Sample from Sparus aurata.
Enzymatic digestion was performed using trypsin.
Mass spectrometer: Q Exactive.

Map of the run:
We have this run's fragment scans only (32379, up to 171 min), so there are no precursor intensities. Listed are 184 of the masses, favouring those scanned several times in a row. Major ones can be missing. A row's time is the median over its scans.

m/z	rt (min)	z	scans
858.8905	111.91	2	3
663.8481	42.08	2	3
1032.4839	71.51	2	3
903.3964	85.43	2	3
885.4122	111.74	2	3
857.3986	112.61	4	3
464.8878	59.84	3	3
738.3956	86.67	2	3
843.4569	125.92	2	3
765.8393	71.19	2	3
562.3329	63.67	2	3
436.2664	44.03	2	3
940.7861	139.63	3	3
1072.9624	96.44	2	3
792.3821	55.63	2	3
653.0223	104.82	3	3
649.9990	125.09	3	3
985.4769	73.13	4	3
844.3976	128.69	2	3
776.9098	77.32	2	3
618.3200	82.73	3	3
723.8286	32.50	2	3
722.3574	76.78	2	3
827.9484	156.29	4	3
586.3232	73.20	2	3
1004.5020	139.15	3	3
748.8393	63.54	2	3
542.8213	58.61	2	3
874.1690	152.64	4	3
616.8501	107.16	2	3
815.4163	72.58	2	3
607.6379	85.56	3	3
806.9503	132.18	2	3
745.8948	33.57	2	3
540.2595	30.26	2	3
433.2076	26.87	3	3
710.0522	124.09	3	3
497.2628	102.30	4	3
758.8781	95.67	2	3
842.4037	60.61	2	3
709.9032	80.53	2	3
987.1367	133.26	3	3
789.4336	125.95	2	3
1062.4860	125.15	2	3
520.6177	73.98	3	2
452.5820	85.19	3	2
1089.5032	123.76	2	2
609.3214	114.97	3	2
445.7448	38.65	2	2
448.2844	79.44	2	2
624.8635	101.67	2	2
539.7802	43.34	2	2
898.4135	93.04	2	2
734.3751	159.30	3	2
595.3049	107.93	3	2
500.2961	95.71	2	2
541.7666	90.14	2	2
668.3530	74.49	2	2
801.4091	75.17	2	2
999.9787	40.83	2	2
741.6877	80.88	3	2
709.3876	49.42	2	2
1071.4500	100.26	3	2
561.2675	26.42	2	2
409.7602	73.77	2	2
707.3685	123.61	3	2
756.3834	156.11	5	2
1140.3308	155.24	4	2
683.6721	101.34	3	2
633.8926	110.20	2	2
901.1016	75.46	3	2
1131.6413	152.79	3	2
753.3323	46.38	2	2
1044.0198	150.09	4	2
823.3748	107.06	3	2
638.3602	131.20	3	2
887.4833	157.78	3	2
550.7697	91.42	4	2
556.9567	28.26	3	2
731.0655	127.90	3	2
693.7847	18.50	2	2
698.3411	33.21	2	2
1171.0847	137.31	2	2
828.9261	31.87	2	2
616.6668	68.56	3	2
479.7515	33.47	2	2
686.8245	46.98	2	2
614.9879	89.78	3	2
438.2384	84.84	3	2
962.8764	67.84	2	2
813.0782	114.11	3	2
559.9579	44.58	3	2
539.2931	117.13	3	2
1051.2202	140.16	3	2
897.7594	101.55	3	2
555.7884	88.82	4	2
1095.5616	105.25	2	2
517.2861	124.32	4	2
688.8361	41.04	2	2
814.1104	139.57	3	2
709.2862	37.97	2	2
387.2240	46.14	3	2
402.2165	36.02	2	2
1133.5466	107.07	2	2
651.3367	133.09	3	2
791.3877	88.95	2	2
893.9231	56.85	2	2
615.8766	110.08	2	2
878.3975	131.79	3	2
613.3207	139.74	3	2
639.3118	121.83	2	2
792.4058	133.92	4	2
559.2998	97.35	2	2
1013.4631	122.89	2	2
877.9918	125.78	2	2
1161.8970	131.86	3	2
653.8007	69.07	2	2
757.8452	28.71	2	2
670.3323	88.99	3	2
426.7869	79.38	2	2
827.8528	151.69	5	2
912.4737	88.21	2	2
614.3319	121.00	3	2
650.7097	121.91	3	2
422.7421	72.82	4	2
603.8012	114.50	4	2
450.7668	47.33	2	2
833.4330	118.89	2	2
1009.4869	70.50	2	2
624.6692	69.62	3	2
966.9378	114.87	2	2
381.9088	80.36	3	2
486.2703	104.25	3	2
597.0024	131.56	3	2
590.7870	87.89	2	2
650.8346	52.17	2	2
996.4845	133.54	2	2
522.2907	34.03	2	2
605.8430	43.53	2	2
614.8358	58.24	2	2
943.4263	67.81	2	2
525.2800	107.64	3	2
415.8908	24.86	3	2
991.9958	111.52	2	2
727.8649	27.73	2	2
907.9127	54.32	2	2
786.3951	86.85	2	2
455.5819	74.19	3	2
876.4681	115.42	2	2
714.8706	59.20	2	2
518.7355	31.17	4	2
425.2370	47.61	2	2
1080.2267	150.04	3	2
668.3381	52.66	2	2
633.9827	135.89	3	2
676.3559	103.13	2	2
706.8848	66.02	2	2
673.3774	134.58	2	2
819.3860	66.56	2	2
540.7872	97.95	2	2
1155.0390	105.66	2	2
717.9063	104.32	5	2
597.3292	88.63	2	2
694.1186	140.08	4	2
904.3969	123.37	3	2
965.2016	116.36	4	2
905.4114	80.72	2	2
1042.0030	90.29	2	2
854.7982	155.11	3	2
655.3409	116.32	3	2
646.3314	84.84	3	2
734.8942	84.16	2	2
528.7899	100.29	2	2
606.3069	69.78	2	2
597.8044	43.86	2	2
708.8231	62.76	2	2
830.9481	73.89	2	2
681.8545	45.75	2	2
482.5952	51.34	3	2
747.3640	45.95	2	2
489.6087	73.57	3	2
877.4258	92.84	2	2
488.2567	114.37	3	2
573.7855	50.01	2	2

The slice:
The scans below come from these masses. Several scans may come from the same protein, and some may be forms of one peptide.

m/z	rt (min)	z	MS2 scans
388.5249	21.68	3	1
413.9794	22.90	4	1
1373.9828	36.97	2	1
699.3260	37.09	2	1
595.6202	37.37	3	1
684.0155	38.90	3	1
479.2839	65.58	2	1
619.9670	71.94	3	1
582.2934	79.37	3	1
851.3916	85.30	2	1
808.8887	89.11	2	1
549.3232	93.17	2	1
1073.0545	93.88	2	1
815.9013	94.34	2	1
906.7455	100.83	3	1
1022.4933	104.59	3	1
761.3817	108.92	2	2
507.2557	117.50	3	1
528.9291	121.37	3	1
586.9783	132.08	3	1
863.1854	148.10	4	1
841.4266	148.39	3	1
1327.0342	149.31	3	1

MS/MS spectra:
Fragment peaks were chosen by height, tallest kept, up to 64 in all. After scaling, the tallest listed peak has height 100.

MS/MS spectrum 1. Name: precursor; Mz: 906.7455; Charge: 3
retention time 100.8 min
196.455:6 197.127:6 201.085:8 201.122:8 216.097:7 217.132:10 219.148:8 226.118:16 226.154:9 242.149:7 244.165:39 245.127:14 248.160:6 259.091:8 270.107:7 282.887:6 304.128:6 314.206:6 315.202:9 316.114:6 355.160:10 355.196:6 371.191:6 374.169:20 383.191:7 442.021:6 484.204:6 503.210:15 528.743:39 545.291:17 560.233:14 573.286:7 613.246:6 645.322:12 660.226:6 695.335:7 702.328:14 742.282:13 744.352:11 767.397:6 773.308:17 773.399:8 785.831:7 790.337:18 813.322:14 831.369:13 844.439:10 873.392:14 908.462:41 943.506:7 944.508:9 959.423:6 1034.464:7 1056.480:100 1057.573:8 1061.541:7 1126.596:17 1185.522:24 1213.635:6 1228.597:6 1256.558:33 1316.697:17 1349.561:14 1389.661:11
Potential peptides:
1) ISNTDC(+57.02)VPFEEGLAEPQEEEEAPK 0.99
Source protein: Pre-mRNA-splicing factor SLU7 (SLU7, A0A671UEI3)
Peak identities: 197.127 -> int(VP), 201.085 -> int(AE), 201.122 -> b2, 216.097 -> int(NT), 217.132 -> int(PF-CO), 226.118 -> int(PQ), 226.154 -> y2-H2O, 242.149 -> int(GLA), 244.165 -> y2, 245.127 -> int(PF), 259.091 -> int(EE), 315.202 -> y3, 316.114 -> int(EEG), 355.160 -> int(EPQ), 371.191 -> int(EGLA), 374.169 -> int(PFE), 484.204 -> int(EPQE), 503.210 -> int(PFEE), 528.743 -> y9++, 560.233 -> int(PFEEG), 573.286 -> y5, 613.246 -> int(PQEEE), 702.328 -> y6, 742.282 -> int(PQEEEE), 773.308 -> b7-NH3, 790.337 -> b7, 831.369 -> y7, 959.423 -> y8, 1034.464 -> b9, 1056.480 -> y9, 1185.522 -> y10, 1256.558 -> y11, 1349.561 -> b12

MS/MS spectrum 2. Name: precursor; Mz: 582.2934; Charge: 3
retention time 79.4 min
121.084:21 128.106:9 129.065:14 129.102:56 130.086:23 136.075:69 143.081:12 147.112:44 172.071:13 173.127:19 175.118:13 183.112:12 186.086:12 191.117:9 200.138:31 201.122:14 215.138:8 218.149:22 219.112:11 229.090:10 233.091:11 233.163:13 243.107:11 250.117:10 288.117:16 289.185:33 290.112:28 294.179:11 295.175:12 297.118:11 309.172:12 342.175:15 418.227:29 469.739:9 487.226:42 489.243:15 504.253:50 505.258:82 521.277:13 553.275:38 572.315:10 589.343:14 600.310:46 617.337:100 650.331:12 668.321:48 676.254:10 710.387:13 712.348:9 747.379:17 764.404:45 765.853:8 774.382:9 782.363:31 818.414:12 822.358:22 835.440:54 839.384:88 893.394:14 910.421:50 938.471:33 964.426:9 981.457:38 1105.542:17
Potential peptides:
1) KFNNLFAAGNYSEAAK 0.99
Source protein: Clathrin heavy chain (cltca, A0A671V0B5)
Peak identities: 129.065 -> int(AG), 129.102 -> y1-H2O, 130.086 -> y1-NH3, 136.075 -> imm Y, 143.081 -> int(AA), 147.112 -> y1, 172.071 -> int(GN), 191.117 -> int(FA-CO), 200.138 -> y2-H2O, 201.122 -> y2-NH3, 218.149 -> y2, 219.112 -> int(FA), 229.090 -> int(NN), 243.107 -> int(AGN), 288.117 -> int(SEA), 289.185 -> y3, 309.172 -> b5++, 342.175 -> int(NNL), 418.227 -> y4, 487.226 -> b4-NH3, 489.243 -> int(FNNL), 504.253 -> b4, 505.258 -> y5, 589.343 -> a5, 600.310 -> b5-NH3, 617.337 -> b5, 668.321 -> y6, 747.379 -> b6-NH3, 764.404 -> b6, 782.363 -> y7, 818.414 -> b7-NH3, 822.358 -> y8-NH3, 835.440 -> b7, 839.384 -> y8, 893.394 -> y9-NH3, 910.421 -> y9, 964.426 -> y10-NH3, 981.457 -> y10

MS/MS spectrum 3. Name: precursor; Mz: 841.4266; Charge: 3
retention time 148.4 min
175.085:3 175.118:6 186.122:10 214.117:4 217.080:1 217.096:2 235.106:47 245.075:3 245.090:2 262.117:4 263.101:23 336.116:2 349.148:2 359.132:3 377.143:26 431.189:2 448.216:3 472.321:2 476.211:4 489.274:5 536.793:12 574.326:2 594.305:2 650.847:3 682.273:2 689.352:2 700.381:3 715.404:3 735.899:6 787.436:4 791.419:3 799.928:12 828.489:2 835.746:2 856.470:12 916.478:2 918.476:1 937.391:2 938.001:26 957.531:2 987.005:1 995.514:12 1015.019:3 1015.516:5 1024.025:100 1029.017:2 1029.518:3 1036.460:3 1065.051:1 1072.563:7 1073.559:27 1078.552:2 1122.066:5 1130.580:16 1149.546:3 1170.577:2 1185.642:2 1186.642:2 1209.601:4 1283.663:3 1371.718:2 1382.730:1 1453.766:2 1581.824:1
Potential peptides:
1) DFNVGDYIQAVLDRNLAENISR 0.99
Source protein: Alpha-1,4 glucan phosphorylase (PYGL, A0A671WEA0)
Peak identities: 175.118 -> y1, 186.122 -> int(NV-CO), 214.117 -> int(NV), 235.106 -> a2, 245.090 -> b2-H2O, 262.117 -> int(FN), 263.101 -> b2, 336.116 -> int(GDY), 349.148 -> a3, 359.132 -> b3-H2O, 377.143 -> b3, 448.216 -> a4, 476.211 -> b4, 489.274 -> y4, 536.793 -> y9++, 594.305 -> y10++, 650.847 -> y11++, 689.352 -> y6, 700.381 -> y12++, 735.899 -> y13++, 791.419 -> y14-NH3++, 799.928 -> y14++, 835.746 -> p-NH3+++, 856.470 -> y15++, 916.478 -> y8, 938.001 -> y16++, 987.005 -> y17-NH3++, 995.514 -> y17++, 1015.019 -> y18-H2O++, 1015.516 -> y18-NH3++, 1024.025 -> y18++, 1065.051 -> y19-NH3++, 1073.559 -> y19++, 1130.580 -> y20++, 1170.577 -> y10-NH3, 1283.663 -> y11-NH3, 1382.730 -> y12-NH3, 1453.766 -> y13-NH3, 1581.824 -> y14-NH3

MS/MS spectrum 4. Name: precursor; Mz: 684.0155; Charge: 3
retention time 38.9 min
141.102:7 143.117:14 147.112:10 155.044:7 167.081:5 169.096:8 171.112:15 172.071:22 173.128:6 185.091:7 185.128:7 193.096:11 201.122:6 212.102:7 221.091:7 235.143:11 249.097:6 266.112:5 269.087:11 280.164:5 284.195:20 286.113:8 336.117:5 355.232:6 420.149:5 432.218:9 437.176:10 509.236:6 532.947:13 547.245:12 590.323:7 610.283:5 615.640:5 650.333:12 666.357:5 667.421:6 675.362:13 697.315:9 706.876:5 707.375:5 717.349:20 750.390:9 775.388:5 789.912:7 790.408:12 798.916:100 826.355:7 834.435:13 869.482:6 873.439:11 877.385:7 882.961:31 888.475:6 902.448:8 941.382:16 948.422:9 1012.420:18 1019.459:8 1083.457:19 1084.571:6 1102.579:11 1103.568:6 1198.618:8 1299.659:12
Potential peptides:
1) GNNPAPSITNSQSDRGPPLK 0.99
Source protein: AIG1-type G domain-containing protein (A0A671U0M7)
Peak identities: 141.102 -> int(PA-CO), 147.112 -> y1, 155.044 -> b2-NH3, 167.081 -> int(PS-H2O), 169.096 -> int(PA), 172.071 -> b2, 173.128 -> int(SI-CO), 185.091 -> int(PS), 201.122 -> int(SI), 212.102 -> int(NP), 269.087 -> b3-NH3, 286.113 -> b3, 437.176 -> b5-NH3, 650.333 -> y12++, 667.421 -> y6, 706.876 -> y13++, 707.375 -> y13++ isotope, 750.390 -> y14++, 789.912 -> y15-H2O++, 790.408 -> y15-NH3++, 798.916 -> y15++, 834.435 -> y16++, 869.482 -> y8, 882.961 -> y17++, 1084.571 -> y10, 1198.618 -> y11, 1299.659 -> y12

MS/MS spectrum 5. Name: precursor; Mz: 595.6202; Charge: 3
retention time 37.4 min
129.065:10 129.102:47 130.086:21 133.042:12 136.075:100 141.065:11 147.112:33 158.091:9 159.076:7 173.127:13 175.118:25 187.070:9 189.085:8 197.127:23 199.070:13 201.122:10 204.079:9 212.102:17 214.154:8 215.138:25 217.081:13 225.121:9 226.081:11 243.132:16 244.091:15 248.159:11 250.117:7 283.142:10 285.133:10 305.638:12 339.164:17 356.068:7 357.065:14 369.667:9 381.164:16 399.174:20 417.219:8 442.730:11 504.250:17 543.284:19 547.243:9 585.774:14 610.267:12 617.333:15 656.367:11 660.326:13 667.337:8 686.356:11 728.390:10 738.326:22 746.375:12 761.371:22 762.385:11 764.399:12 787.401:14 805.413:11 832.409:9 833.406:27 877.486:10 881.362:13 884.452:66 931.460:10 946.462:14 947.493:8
Potential peptides:
1) HFNPNQYPTSSHLSR 0.99
Source protein: SGT1 homolog, MIS12 kinetochore complex assembly cochaperone (SUGT1, A0A671WQ40)
Peak identities: 136.075 -> imm Y, 158.091 -> y1-NH3, 175.118 -> y1, 285.133 -> b2, 305.638 -> b5++, 369.667 -> b6++, 381.164 -> b3-H2O, 399.174 -> b3, 442.730 -> y8++, 610.267 -> b5, 686.356 -> y6, 738.326 -> b6, 787.401 -> y7, 884.452 -> y8

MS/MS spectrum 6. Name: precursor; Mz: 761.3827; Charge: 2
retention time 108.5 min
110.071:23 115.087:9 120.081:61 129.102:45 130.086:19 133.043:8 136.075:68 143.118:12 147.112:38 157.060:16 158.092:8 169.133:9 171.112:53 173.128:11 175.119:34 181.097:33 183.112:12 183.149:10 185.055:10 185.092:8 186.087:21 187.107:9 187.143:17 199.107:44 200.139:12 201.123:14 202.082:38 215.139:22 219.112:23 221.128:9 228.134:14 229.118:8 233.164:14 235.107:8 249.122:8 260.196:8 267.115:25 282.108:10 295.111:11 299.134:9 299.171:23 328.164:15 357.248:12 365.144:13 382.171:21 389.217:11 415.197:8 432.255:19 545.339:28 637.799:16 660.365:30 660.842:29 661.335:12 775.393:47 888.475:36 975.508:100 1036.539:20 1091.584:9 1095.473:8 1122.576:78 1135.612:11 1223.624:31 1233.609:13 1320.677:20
Potential peptides:
1) SNPTFSLDDISAVR 0.99
Source protein: Phosphoinositide phospholipase C (PLCD1, A0A671YCM3)
Peak identities: 120.081 -> imm F, 143.118 -> int(AV-CO), 158.092 -> y1-NH3, 171.112 -> int(AV), 173.128 -> int(SL-CO), 175.119 -> y1, 181.097 -> int(PT-H2O), 183.112 -> int(SL-H2O), 185.055 -> b2-NH3, 199.107 -> int(PT), 201.123 -> int(SL), 202.082 -> b2, 221.128 -> int(TF-CO), 229.118 -> int(LD), 235.107 -> int(FS), 249.122 -> int(TF), 282.108 -> b3-NH3, 299.134 -> b3, 382.171 -> b4-H2O, 432.255 -> y4, 545.339 -> y5, 660.365 -> y6, 660.842 -> y12++, 775.393 -> y7, 888.475 -> y8, 975.508 -> y9, 1122.576 -> y10, 1223.624 -> y11, 1320.677 -> y12

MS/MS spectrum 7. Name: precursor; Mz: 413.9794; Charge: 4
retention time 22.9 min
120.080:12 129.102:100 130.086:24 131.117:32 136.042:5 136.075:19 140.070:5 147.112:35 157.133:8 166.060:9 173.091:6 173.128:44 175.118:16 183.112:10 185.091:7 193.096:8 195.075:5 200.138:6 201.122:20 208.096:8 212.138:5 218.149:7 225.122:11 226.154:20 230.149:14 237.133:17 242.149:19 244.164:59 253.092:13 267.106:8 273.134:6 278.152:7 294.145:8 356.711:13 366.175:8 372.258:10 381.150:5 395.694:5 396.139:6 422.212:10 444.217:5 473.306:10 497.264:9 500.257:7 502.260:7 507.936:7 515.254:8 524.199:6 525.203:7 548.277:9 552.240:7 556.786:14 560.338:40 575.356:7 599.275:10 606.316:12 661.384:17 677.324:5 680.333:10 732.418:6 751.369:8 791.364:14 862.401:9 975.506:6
Potential peptides:
1) LQTVVHENATSTKPK 0.99
Source protein: AIG1-type G domain-containing protein (A0A671U0M7)
Peak identities: 129.102 -> y1-H2O, 130.086 -> y1-NH3, 147.112 -> y1, 225.122 -> b2-NH3, 226.154 -> y2-H2O, 242.149 -> b2, 244.164 -> y2, 366.175 -> int(VHE), 372.258 -> y3, 381.150 -> int(HEN), 473.306 -> y4, 548.277 -> y10-NH3++, 556.786 -> y10++, 560.338 -> y5, 606.316 -> y11++, 661.384 -> y6, 732.418 -> y7, 975.506 -> y9

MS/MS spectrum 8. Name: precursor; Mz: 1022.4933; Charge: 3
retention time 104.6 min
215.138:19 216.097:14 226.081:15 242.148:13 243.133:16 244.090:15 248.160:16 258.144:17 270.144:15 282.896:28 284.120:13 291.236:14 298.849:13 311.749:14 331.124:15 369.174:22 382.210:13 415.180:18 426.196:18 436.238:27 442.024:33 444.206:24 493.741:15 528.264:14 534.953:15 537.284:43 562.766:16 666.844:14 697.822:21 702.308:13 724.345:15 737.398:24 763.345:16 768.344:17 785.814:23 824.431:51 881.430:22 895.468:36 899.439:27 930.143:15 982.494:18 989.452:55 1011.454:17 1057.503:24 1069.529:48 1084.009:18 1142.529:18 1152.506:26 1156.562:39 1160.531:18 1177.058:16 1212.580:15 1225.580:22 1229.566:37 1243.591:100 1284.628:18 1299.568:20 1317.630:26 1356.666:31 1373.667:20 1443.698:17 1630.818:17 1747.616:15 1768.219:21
Potential peptides: no peptide assigned

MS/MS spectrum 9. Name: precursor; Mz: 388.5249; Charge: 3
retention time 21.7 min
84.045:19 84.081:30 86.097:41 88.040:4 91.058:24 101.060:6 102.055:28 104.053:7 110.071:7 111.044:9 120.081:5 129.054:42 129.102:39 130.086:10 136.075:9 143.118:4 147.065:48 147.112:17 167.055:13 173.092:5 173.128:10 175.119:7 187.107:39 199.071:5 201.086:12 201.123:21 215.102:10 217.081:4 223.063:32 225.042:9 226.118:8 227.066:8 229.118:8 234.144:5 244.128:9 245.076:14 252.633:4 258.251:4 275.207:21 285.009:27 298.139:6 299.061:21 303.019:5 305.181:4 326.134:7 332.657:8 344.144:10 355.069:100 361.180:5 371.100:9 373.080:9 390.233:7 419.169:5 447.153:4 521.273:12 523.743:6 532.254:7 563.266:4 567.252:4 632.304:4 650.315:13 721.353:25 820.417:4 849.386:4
Potential peptides:
1) VEDVAEMDKK 0.99
Source protein: Alpha-1,4 glucan phosphorylase (PYGL, A0A671WEA0)
Peak identities: 84.045 -> imm E-H2O, 84.081 -> imm K-NH3, 88.040 -> imm D, 102.055 -> imm E, 104.053 -> imm M, 129.102 -> y1-H2O, 130.086 -> y1-NH3, 147.112 -> y1, 187.107 -> y3-NH3++, 201.123 -> a2, 229.118 -> b2, 275.207 -> y2, 326.134 -> b3-H2O, 344.144 -> b3, 361.180 -> y6++, 390.233 -> y3, 447.153 -> int(AEMD), 521.273 -> y4, 523.743 -> y9-H2O++, 632.304 -> y5-H2O, 650.315 -> y5, 721.353 -> y6, 820.417 -> y7

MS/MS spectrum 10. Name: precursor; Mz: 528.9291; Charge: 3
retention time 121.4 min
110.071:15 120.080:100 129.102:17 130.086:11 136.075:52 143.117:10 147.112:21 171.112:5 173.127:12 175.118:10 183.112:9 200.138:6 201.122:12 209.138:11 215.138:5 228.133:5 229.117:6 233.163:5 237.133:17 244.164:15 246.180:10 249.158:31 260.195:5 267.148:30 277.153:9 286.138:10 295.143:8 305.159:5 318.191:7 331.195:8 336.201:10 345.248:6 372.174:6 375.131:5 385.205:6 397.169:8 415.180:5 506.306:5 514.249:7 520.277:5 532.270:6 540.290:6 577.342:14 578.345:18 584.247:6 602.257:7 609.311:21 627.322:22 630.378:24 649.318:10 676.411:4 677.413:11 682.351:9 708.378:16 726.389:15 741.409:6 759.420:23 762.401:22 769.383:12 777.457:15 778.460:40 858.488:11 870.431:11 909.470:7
Potential peptides:
1) QVMDQITSGFFSPK 0.99
Source protein: Alpha-1,4 glucan phosphorylase (PYGL, A0A671WEA0)
Peak identities: 120.080 -> imm F, 129.102 -> y1-H2O, 130.086 -> y1-NH3, 147.112 -> y1, 200.138 -> a2, 228.133 -> b2, 244.164 -> y2, 331.195 -> y3, 375.131 -> int(MDQ), 584.247 -> b5-H2O, 602.257 -> b5, 682.351 -> y6, 769.383 -> y7, 870.431 -> y8

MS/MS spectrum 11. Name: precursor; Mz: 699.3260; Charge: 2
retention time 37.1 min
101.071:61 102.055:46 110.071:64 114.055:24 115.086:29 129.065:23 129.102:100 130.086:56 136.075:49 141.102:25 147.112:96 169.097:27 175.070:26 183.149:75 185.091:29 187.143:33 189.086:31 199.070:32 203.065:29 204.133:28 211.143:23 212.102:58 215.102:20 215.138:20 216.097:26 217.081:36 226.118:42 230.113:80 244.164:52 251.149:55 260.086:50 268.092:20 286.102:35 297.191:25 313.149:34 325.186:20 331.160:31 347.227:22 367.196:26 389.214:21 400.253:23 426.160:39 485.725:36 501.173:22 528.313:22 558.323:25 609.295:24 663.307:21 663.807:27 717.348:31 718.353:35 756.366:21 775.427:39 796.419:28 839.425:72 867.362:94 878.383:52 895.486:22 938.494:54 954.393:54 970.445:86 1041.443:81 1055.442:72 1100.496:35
Potential peptides:
1) GATLTSPC(+57.02)QDYGK 0.90
Source protein: Pleckstrin (PLEK, A0A671X0Y3)
Peak identities: 101.071 -> a2, 129.065 -> b2, 129.102 -> y1-H2O, 130.086 -> y1-NH3, 136.075 -> imm Y, 147.112 -> y1, 204.133 -> y2, 212.102 -> b3-H2O, 230.113 -> b3, 325.186 -> b4-H2O, 367.196 -> y3, 501.173 -> int(PC(+57.02)QD), 867.362 -> y7, 954.393 -> y8, 1055.442 -> y9

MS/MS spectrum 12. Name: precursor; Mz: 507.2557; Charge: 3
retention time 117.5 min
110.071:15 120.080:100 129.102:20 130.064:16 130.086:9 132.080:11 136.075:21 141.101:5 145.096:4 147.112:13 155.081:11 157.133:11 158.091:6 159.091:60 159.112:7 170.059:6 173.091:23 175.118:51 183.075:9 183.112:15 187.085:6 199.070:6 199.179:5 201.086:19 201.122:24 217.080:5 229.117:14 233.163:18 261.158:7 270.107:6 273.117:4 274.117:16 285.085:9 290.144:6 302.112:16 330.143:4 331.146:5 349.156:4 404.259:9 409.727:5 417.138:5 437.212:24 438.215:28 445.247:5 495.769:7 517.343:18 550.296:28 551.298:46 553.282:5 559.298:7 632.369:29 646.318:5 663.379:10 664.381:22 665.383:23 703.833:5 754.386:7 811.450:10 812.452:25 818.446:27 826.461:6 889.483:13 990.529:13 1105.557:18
Potential peptides:
1) LDWDTAWDLTKR 0.99
Source protein: Alpha-1,4 glucan phosphorylase (PYGL, A0A671WEA0)
Peak identities: 158.091 -> y1-NH3, 159.091 -> imm W, 175.118 -> y1, 201.122 -> a2, 229.117 -> b2, 404.259 -> y3, 409.727 -> y6++, 417.138 -> int(DWD), 445.247 -> y7++, 495.769 -> y8++, 517.343 -> y4, 553.282 -> y9++, 632.369 -> y5, 646.318 -> y10++, 703.833 -> y11++, 818.446 -> y6, 889.483 -> y7, 990.529 -> y8, 1105.557 -> y9

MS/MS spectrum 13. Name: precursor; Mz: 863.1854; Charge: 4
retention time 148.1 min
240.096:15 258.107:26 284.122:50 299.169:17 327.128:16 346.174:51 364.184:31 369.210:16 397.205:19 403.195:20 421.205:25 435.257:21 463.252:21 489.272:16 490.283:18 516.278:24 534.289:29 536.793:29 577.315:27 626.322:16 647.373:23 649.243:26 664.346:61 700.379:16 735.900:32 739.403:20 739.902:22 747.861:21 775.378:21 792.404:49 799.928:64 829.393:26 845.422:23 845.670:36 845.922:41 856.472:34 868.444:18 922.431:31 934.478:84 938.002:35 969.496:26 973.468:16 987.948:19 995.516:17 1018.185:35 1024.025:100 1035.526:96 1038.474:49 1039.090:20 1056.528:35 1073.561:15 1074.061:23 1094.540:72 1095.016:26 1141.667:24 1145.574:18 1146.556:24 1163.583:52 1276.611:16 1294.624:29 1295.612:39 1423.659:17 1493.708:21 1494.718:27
Relative to scan 3, the neutral mass is about 927.45 Da heavier. The peaks in common include that scan's y12++, y13++, y14++, y15++, y16++, y17++, y18++ and y19++.
Potential peptides:
1) APNDFNLRDFNVGDYIQAVLDRNLAENISR 0.90
Source protein: Alpha-1,4 glucan phosphorylase (PYGL, A0A671WEA0)
Peak identities: 299.169 -> int(QAV), 327.128 -> int(PND), 489.272 -> y4, 536.793 -> y9++, 700.379 -> y12++, 735.900 -> y13++, 799.928 -> y14++, 845.422 -> y29++++, 845.670 -> y29++++ isotope, 845.922 -> y29++++ 2nd isotope, 856.472 -> y15++, 938.002 -> y16++, 995.516 -> y17++, 1018.185 -> y26+++, 1024.025 -> y18++, 1056.528 -> y27+++, 1073.561 -> y19++, 1074.061 -> y19++ isotope, 1094.540 -> y28+++

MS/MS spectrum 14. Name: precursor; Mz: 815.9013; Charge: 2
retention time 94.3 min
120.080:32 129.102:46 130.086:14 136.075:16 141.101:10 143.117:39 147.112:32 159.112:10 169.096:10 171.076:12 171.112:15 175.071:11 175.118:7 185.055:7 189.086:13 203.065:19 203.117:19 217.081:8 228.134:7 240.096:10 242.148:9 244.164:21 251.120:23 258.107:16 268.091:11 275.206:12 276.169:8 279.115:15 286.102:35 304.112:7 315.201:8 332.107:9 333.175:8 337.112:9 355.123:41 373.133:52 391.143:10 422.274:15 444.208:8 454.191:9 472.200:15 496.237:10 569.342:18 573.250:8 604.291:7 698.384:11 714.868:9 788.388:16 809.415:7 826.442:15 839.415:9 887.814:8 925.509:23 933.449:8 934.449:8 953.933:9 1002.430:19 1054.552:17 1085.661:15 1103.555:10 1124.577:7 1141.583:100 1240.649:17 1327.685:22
Potential peptides:
1) DSTSVSEVQEFFKK 0.99
Source protein: Protein disulfide-isomerase A4 (PDIA4, A0A671WKI0)
Peak identities: 120.080 -> imm F, 129.102 -> y1-H2O, 130.086 -> y1-NH3, 147.112 -> y1, 171.076 -> int(ST-H2O), 175.071 -> a2, 185.055 -> b2-H2O, 189.086 -> int(ST), 203.065 -> b2, 217.081 -> int(SE), 228.134 -> int(VQ), 240.096 -> int(QE-H2O), 258.107 -> int(QE), 275.206 -> y2, 276.169 -> int(FK), 286.102 -> b3-H2O, 304.112 -> b3, 373.133 -> b4-H2O, 391.143 -> b4, 422.274 -> y3, 444.208 -> int(SEVQ), 472.200 -> b5-H2O, 569.342 -> y4, 698.384 -> y5, 714.868 -> y12++, 809.415 -> y6-NH3, 826.442 -> y6, 925.509 -> y7, 1054.552 -> y8, 1141.583 -> y9, 1240.649 -> y10, 1327.685 -> y11

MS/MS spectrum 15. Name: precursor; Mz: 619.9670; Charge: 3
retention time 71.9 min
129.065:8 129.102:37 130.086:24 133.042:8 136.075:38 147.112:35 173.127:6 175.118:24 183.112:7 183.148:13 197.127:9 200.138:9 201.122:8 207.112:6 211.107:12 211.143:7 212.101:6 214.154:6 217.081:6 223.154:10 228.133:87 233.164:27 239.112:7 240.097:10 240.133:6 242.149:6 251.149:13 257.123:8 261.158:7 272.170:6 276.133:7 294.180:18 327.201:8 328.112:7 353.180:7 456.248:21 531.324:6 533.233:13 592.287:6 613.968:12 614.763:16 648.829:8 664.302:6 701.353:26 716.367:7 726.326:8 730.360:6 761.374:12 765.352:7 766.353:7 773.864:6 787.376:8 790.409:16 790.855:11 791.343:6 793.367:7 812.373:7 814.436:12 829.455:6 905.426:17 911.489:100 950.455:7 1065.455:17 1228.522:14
Potential peptides:
1) LFQQIYC(+57.02)DGSDEVKR 0.99
Source protein: SGT1 homolog, MIS12 kinetochore complex assembly cochaperone (SUGT1, A0A671WQ40)
Peak identities: 133.042 -> imm C(cam), 136.075 -> imm Y, 175.118 -> y1, 233.164 -> a2, 261.158 -> b2, 531.324 -> y4, 533.233 -> y9++, 614.763 -> y10++, 726.326 -> y12-H2O++, 790.409 -> y7, 790.855 -> y13-NH3++, 905.426 -> y8, 1065.455 -> y9, 1228.522 -> y10
Probably mixed in: LNVPLSEVNPR [z=2] - 228.133 -> b2, 272.170 -> y2, 327.201 -> b3, 701.353 -> y6, 814.436 -> y7, 911.489 -> y8

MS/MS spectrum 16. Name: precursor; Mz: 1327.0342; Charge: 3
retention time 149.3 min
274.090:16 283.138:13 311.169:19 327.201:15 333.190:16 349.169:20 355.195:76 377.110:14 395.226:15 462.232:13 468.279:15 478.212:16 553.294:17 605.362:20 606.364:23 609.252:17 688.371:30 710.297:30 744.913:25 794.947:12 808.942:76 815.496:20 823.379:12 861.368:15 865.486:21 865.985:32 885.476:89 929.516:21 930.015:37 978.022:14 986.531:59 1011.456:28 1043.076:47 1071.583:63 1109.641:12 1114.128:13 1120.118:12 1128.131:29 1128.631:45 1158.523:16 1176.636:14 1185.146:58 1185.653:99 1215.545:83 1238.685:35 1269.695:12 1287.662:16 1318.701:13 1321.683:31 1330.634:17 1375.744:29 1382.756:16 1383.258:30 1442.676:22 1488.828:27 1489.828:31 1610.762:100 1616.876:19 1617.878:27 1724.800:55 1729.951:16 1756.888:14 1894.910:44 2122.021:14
Potential peptides:
1) (+42.01)-AQILPIRFQEHLQLQNLGINPANIGFSTLTMESDK 0.99
Source protein: Clathrin heavy chain (cltca, A0A671V0B5)
Peak identities: 283.138 -> int(NPA), 327.201 -> a3, 349.169 -> y3, 355.195 -> b3, 468.279 -> b4, 478.212 -> y4, 609.252 -> y5, 688.371 -> b11++, 710.297 -> y6, 744.913 -> b12++, 808.942 -> b13++, 823.379 -> y7, 865.486 -> b14++, 865.985 -> b14++ isotope, 929.516 -> b15++, 930.015 -> b15++ isotope, 978.022 -> b16-NH3++, 986.531 -> b16++, 1011.456 -> y9, 1043.076 -> b17++, 1071.583 -> b18++, 1109.641 -> b9, 1128.131 -> b19++, 1128.631 -> b19++ isotope, 1158.523 -> y10, 1176.636 -> b20-NH3++, 1185.146 -> b20++, 1185.653 -> b20++ isotope, 1215.545 -> y11, 1238.685 -> b10, 1375.744 -> b11, 1382.756 -> b24++, 1383.258 -> b24++ isotope, 1442.676 -> y13, 1488.828 -> b12, 1489.828 -> b12 isotope, 1610.762 -> y15, 1616.876 -> b13, 1617.878 -> b13 isotope, 1724.800 -> y16, 1729.951 -> b14, 1894.910 -> y18, 2122.021 -> y20

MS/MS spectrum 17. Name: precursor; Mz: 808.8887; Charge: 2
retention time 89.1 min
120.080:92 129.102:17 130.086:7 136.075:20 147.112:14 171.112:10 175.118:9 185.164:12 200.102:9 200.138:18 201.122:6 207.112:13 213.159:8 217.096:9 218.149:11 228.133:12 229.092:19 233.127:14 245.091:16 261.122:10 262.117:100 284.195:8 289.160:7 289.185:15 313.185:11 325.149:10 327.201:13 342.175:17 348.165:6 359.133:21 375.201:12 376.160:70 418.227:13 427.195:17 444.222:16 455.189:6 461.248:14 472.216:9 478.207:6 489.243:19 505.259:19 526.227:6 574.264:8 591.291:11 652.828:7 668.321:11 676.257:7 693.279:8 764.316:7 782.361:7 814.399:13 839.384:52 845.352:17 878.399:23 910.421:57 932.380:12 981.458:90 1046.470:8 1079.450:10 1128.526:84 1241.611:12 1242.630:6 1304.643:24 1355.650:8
Against scan 2, the neutral mass is about 128.10 Da lighter. The peaks in common include that scan's y3, y4, y5, y6, y7, y8, y9 and y10. Moved by the same mass: scan 2's b4 to 376.160 (b3 here), b5 to 489.243 (b4 here).
Potential peptides:
1) FNNLFAAGNYSEAAK 0.99
Source protein: Clathrin heavy chain (cltca, A0A671V0B5)
Peak identities: 120.080 -> imm F, 129.102 -> y1-H2O, 130.086 -> y1-NH3, 136.075 -> imm Y, 147.112 -> y1, 200.102 -> int(AAG), 200.138 -> y2-H2O, 201.122 -> y2-NH3, 218.149 -> y2, 228.133 -> int(NL), 229.092 -> int(NN), 245.091 -> b2-NH3, 262.117 -> b2, 289.185 -> y3, 342.175 -> int(NNL), 348.165 -> a3, 359.133 -> b3-NH3, 375.201 -> int(NLF), 376.160 -> b3, 418.227 -> y4, 461.248 -> a4, 472.216 -> b4-NH3, 489.243 -> b4, 505.259 -> y5, 668.321 -> y6, 782.361 -> y7, 839.384 -> y8, 910.421 -> y9, 981.458 -> y10, 1128.526 -> y11, 1241.611 -> y12, 1355.650 -> y13

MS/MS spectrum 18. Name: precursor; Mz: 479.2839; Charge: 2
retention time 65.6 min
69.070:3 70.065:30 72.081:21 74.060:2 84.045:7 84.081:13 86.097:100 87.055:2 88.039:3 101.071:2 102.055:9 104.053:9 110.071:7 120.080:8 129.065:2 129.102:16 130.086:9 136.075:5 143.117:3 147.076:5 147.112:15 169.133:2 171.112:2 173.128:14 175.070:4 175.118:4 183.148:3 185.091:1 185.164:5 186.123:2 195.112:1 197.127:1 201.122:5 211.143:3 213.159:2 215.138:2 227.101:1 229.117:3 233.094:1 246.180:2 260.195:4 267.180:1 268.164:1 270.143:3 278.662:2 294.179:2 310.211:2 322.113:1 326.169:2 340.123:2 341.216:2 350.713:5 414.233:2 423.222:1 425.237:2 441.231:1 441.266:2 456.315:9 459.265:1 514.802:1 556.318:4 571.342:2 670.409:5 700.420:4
Potential peptides:
1) SSIVDPLVK 0.99
Source protein: Phosphoinositide phospholipase C (PLCD1, A0A671YCM3)
Peak identities: 70.065 -> imm P, 72.081 -> imm V, 84.081 -> imm K-NH3, 86.097 -> imm L/I, 88.039 -> imm D, 129.102 -> y1-H2O, 130.086 -> y1-NH3, 147.076 -> a2, 147.112 -> y1, 173.128 -> int(SI-CO), 175.070 -> b2, 183.148 -> int(PL-CO), 185.164 -> int(IV-CO), 201.122 -> int(SI), 211.143 -> int(PL), 213.159 -> int(IV), 246.180 -> y2, 270.143 -> b3-H2O, 310.211 -> int(PLV), 326.169 -> int(DPL), 425.237 -> int(IVDP), 456.315 -> y4, 571.342 -> y5, 670.409 -> y6

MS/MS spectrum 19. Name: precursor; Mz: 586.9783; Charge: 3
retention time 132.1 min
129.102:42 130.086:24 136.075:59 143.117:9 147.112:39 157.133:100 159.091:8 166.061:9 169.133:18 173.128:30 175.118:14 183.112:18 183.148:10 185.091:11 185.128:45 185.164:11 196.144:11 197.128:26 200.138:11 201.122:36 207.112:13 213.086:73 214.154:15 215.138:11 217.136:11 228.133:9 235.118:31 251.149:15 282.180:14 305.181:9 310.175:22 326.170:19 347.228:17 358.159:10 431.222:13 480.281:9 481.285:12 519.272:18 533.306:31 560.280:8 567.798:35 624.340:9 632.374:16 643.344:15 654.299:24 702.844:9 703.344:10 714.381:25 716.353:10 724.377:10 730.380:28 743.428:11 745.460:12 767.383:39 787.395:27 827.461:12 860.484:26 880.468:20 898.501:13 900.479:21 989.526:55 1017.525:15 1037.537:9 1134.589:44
Potential peptides:
1) QLLNC(+57.02)LHIIAMYNR 0.90
Source protein: Alpha-1,4 glucan phosphorylase (PYGL, A0A671WEA0)
Peak identities: 136.075 -> imm Y, 175.118 -> y1, 214.154 -> a2, 431.222 -> b7-H2O++, 654.299 -> y5, 702.844 -> y11++, 703.344 -> y11++ isotope, 724.377 -> b6-H2O, 767.383 -> y6, 880.468 -> y7, 1017.525 -> y8
Probably mixed in: LMNETTAVALAYGIYK [z=3] - 147.112 -> y1, 310.175 -> y2, 480.281 -> y4, 643.344 -> y5, 714.381 -> y6, 827.461 -> y7, 898.501 -> y8

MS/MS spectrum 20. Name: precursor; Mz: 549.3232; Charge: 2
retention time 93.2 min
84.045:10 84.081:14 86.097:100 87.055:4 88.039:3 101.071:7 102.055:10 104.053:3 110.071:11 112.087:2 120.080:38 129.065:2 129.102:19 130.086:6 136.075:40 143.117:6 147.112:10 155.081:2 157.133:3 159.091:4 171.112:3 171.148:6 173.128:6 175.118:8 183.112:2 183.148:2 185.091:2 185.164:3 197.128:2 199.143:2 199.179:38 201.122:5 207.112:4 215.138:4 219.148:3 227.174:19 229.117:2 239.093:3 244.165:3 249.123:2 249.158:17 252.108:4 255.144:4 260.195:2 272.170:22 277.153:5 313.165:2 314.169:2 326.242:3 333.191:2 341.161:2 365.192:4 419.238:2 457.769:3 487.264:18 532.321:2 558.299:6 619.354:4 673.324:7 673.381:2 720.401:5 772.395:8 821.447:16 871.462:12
Potential peptides:
1) LIVVDAPGWK 0.99
Source protein: AIG1-type G domain-containing protein (A0A671U0M7)
Peak identities: 84.081 -> imm K-NH3, 86.097 -> imm L/I, 88.039 -> imm D, 129.102 -> y1-H2O, 130.086 -> y1-NH3, 147.112 -> y1, 155.081 -> int(PG), 159.091 -> imm W, 171.148 -> int(VV-CO), 199.143 -> int(VV), 199.179 -> a2, 227.174 -> b2, 314.169 -> int(VVD), 326.242 -> b3, 333.191 -> y2, 341.161 -> int(PGW), 487.264 -> y4, 558.299 -> y5, 673.324 -> y6, 772.395 -> y7, 871.462 -> y8
Probably mixed in: YLTTSLFPR [z=2] - 175.118 -> y1, 272.170 -> y2, 277.153 -> b2, 419.238 -> y3, 532.321 -> y4, 619.354 -> y5, 720.401 -> y6, 821.447 -> y7

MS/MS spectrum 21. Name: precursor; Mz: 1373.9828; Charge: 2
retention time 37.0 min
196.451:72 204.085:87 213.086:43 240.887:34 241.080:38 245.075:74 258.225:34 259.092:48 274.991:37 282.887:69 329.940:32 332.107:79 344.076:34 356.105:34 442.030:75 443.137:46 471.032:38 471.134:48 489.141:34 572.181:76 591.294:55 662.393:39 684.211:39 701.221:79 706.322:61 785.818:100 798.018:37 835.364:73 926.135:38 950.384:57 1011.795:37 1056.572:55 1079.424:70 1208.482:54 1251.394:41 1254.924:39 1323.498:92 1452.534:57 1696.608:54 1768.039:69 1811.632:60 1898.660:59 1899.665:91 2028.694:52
Potential peptides:
1) EETDDEESDDEEDEEDEDDTEVK via the M+1 peak 0.99
Source protein: Protein disulfide-isomerase A4 (PDIA4, A0A671WKI0)
Peak identities: 241.080 -> b2-H2O, 259.092 -> b2, 332.107 -> int(TDD), 489.141 -> int(DDEE), 572.181 -> b5-H2O, 591.294 -> y5, 701.221 -> b6-H2O, 706.322 -> y6, 835.364 -> y7, 950.384 -> y8, 1079.424 -> y9, 1208.482 -> y10, 1323.498 -> y11, 1452.534 -> y12, 1696.608 -> y14, 1811.632 -> y15, 1898.660 -> y16, 1899.665 -> y16 isotope

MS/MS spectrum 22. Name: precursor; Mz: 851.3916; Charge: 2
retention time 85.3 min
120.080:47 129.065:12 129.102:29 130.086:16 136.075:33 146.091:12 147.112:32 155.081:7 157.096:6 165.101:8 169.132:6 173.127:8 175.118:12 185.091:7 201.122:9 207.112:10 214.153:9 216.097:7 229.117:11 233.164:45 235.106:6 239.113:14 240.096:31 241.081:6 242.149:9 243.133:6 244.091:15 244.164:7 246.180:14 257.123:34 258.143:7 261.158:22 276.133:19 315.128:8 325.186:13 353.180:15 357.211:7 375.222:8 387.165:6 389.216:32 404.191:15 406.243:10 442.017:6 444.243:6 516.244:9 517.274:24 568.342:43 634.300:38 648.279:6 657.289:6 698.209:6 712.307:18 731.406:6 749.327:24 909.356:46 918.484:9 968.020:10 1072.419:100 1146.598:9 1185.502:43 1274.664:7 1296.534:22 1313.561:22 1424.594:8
Against scan 15, the neutral mass is about 156.11 Da lighter. Shared peaks include that scan's b2. Shifted by that mass: scan 15's y4 to 375.222 (y3 here), y7 to 634.300 (y6 here), y8 to 749.327 (y7 here), y9 to 909.356 (y8 here), y10 to 1072.419 (y9 here).
Potential peptides:
1) LFQQIYC(+57.02)DGSDEVK 0.99
Source protein: SGT1 homolog, MIS12 kinetochore complex assembly cochaperone (SUGT1, A0A671WQ40)
Peak identities: 120.080 -> imm F, 129.102 -> y1-H2O, 130.086 -> y1-NH3, 136.075 -> imm Y, 147.112 -> y1, 201.122 -> int(EV-CO), 214.153 -> int(QI-CO), 229.117 -> int(EV), 233.164 -> a2, 242.149 -> int(QI), 246.180 -> y2, 257.123 -> int(QQ), 261.158 -> b2, 276.133 -> int(FQ), 357.211 -> y3-H2O, 375.222 -> y3, 389.216 -> b3, 404.191 -> int(FQQ), 517.274 -> b4, 634.300 -> y6, 648.279 -> y11-H2O++, 657.289 -> y11++, 712.307 -> y12-H2O++, 749.327 -> y7, 909.356 -> y8, 1072.419 -> y9, 1185.502 -> y10, 1296.534 -> y11-NH3, 1313.561 -> y11, 1424.594 -> y12-NH3

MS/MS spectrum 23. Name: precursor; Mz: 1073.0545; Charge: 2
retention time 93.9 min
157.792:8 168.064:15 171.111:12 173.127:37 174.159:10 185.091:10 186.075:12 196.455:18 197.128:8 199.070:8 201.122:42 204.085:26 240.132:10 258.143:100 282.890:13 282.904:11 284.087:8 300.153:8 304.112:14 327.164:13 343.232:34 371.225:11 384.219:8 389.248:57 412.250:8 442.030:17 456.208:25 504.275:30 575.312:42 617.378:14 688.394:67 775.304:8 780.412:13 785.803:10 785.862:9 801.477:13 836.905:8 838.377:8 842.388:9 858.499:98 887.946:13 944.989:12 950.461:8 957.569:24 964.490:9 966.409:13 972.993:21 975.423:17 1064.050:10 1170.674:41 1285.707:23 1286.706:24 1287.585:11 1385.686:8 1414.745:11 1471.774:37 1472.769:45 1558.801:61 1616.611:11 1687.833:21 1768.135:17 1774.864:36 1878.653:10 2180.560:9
Potential peptides:
1) SLGLSESGEDVNVGILADGGKK 0.99
Source protein: Protein disulfide-isomerase A4 (PDIA4, A0A671WKI0)
Peak identities: 171.111 -> int(LG), 173.127 -> a2, 201.122 -> b2, 240.132 -> b3-H2O, 258.143 -> b3, 300.153 -> int(LAD), 304.112 -> int(SES), 343.232 -> a4, 371.225 -> b4, 384.219 -> int(NVGI), 389.248 -> y4, 504.275 -> y5, 575.312 -> y6, 688.394 -> y7, 801.477 -> y8, 842.388 -> b9-H2O, 858.499 -> y9, 887.946 -> y18++, 957.569 -> y10, 964.490 -> y20-NH3++, 972.993 -> y20++, 975.423 -> b10, 1064.050 -> p-H2O++, 1170.674 -> y12, 1285.707 -> y13, 1286.706 -> y13 isotope, 1287.585 -> b13, 1414.745 -> y14, 1471.774 -> y15, 1472.769 -> y15 isotope, 1558.801 -> y16, 1687.833 -> y17, 1774.864 -> y18

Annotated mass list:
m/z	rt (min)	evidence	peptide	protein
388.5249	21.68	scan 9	VEDVAEMDKK	PYGL
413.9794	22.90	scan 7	LQTVVHENATSTKPK	AIG1-type G domain-containing protein (A0A671U0M7)
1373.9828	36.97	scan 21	EETDDEESDDEEDEEDEDDTEVK via the M+1 peak	PDIA4
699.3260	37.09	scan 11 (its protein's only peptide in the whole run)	GATLTSPC(+57.02)QDYGK	PLEK (rests on one peptide)
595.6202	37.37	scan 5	HFNPNQYPTSSHLSR	SUGT1
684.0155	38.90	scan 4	GNNPAPSITNSQSDRGPPLK	AIG1-type G domain-containing protein (A0A671U0M7)
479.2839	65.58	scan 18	SSIVDPLVK	PLCD1
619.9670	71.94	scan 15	LFQQIYC(+57.02)DGSDEVKR	SUGT1
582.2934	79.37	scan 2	KFNNLFAAGNYSEAAK	cltca
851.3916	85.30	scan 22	LFQQIYC(+57.02)DGSDEVK	SUGT1
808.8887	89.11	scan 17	FNNLFAAGNYSEAAK	cltca
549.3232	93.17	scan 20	LIVVDAPGWK	AIG1-type G domain-containing protein (A0A671U0M7)
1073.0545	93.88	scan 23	SLGLSESGEDVNVGILADGGKK	PDIA4
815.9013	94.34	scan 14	DSTSVSEVQEFFKK	PDIA4
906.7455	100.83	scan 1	ISNTDC(+57.02)VPFEEGLAEPQEEEEAPK	SLU7
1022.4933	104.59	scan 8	unlabelled	-
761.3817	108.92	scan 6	SNPTFSLDDISAVR	PLCD1
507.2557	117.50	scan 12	LDWDTAWDLTKR	PYGL
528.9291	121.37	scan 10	QVMDQITSGFFSPK	PYGL
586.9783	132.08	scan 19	QLLNC(+57.02)LHIIAMYNR	PYGL
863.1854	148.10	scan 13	APNDFNLRDFNVGDYIQAVLDRNLAENISR	PYGL
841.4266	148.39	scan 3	DFNVGDYIQAVLDRNLAENISR	PYGL
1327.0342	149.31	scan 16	(+42.01)-AQILPIRFQEHLQLQNLGINPANIGFSTLTMESDK	cltca

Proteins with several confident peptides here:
- Scans 2, 16 and 17: 3 peptides of Clathrin heavy chain (cltca, A0A671V0B5). These scans cover residues 2-36 and 368-383 of its 1690 residues.
- Scans 3, 9, 10, 12, 13 and 19: 6 peptides of Alpha-1,4 glucan phosphorylase (PYGL, A0A671WEA0). These scans cover residues 249-278, 358-369, 575-588, 714-723 and 739-752 of its 853 residues.
- Scans 4, 7 and 20: 3 peptides of AIG1-type G domain-containing protein (A0A671U0M7). These scans cover residues 63-72, 685-699 and 762-781 of its 835 residues.
- Scans 5, 15 and 22: 3 peptides of SGT1 homolog, MIS12 kinetochore complex assembly cochaperone (SUGT1, A0A671WQ40). These scans cover residues 229-243 and 270-284 of its 323 residues.
- Scans 6 and 18: 2 peptides of Phosphoinositide phospholipase C (PLCD1, A0A671YCM3). These scans cover residues 84-97 and 665-673 of its 774 residues.
- Scans 14, 21 and 23: 3 peptides of Protein disulfide-isomerase A4 (PDIA4, A0A671WKI0). These scans cover residues 32-54, 373-386 and 459-480 of its 640 residues.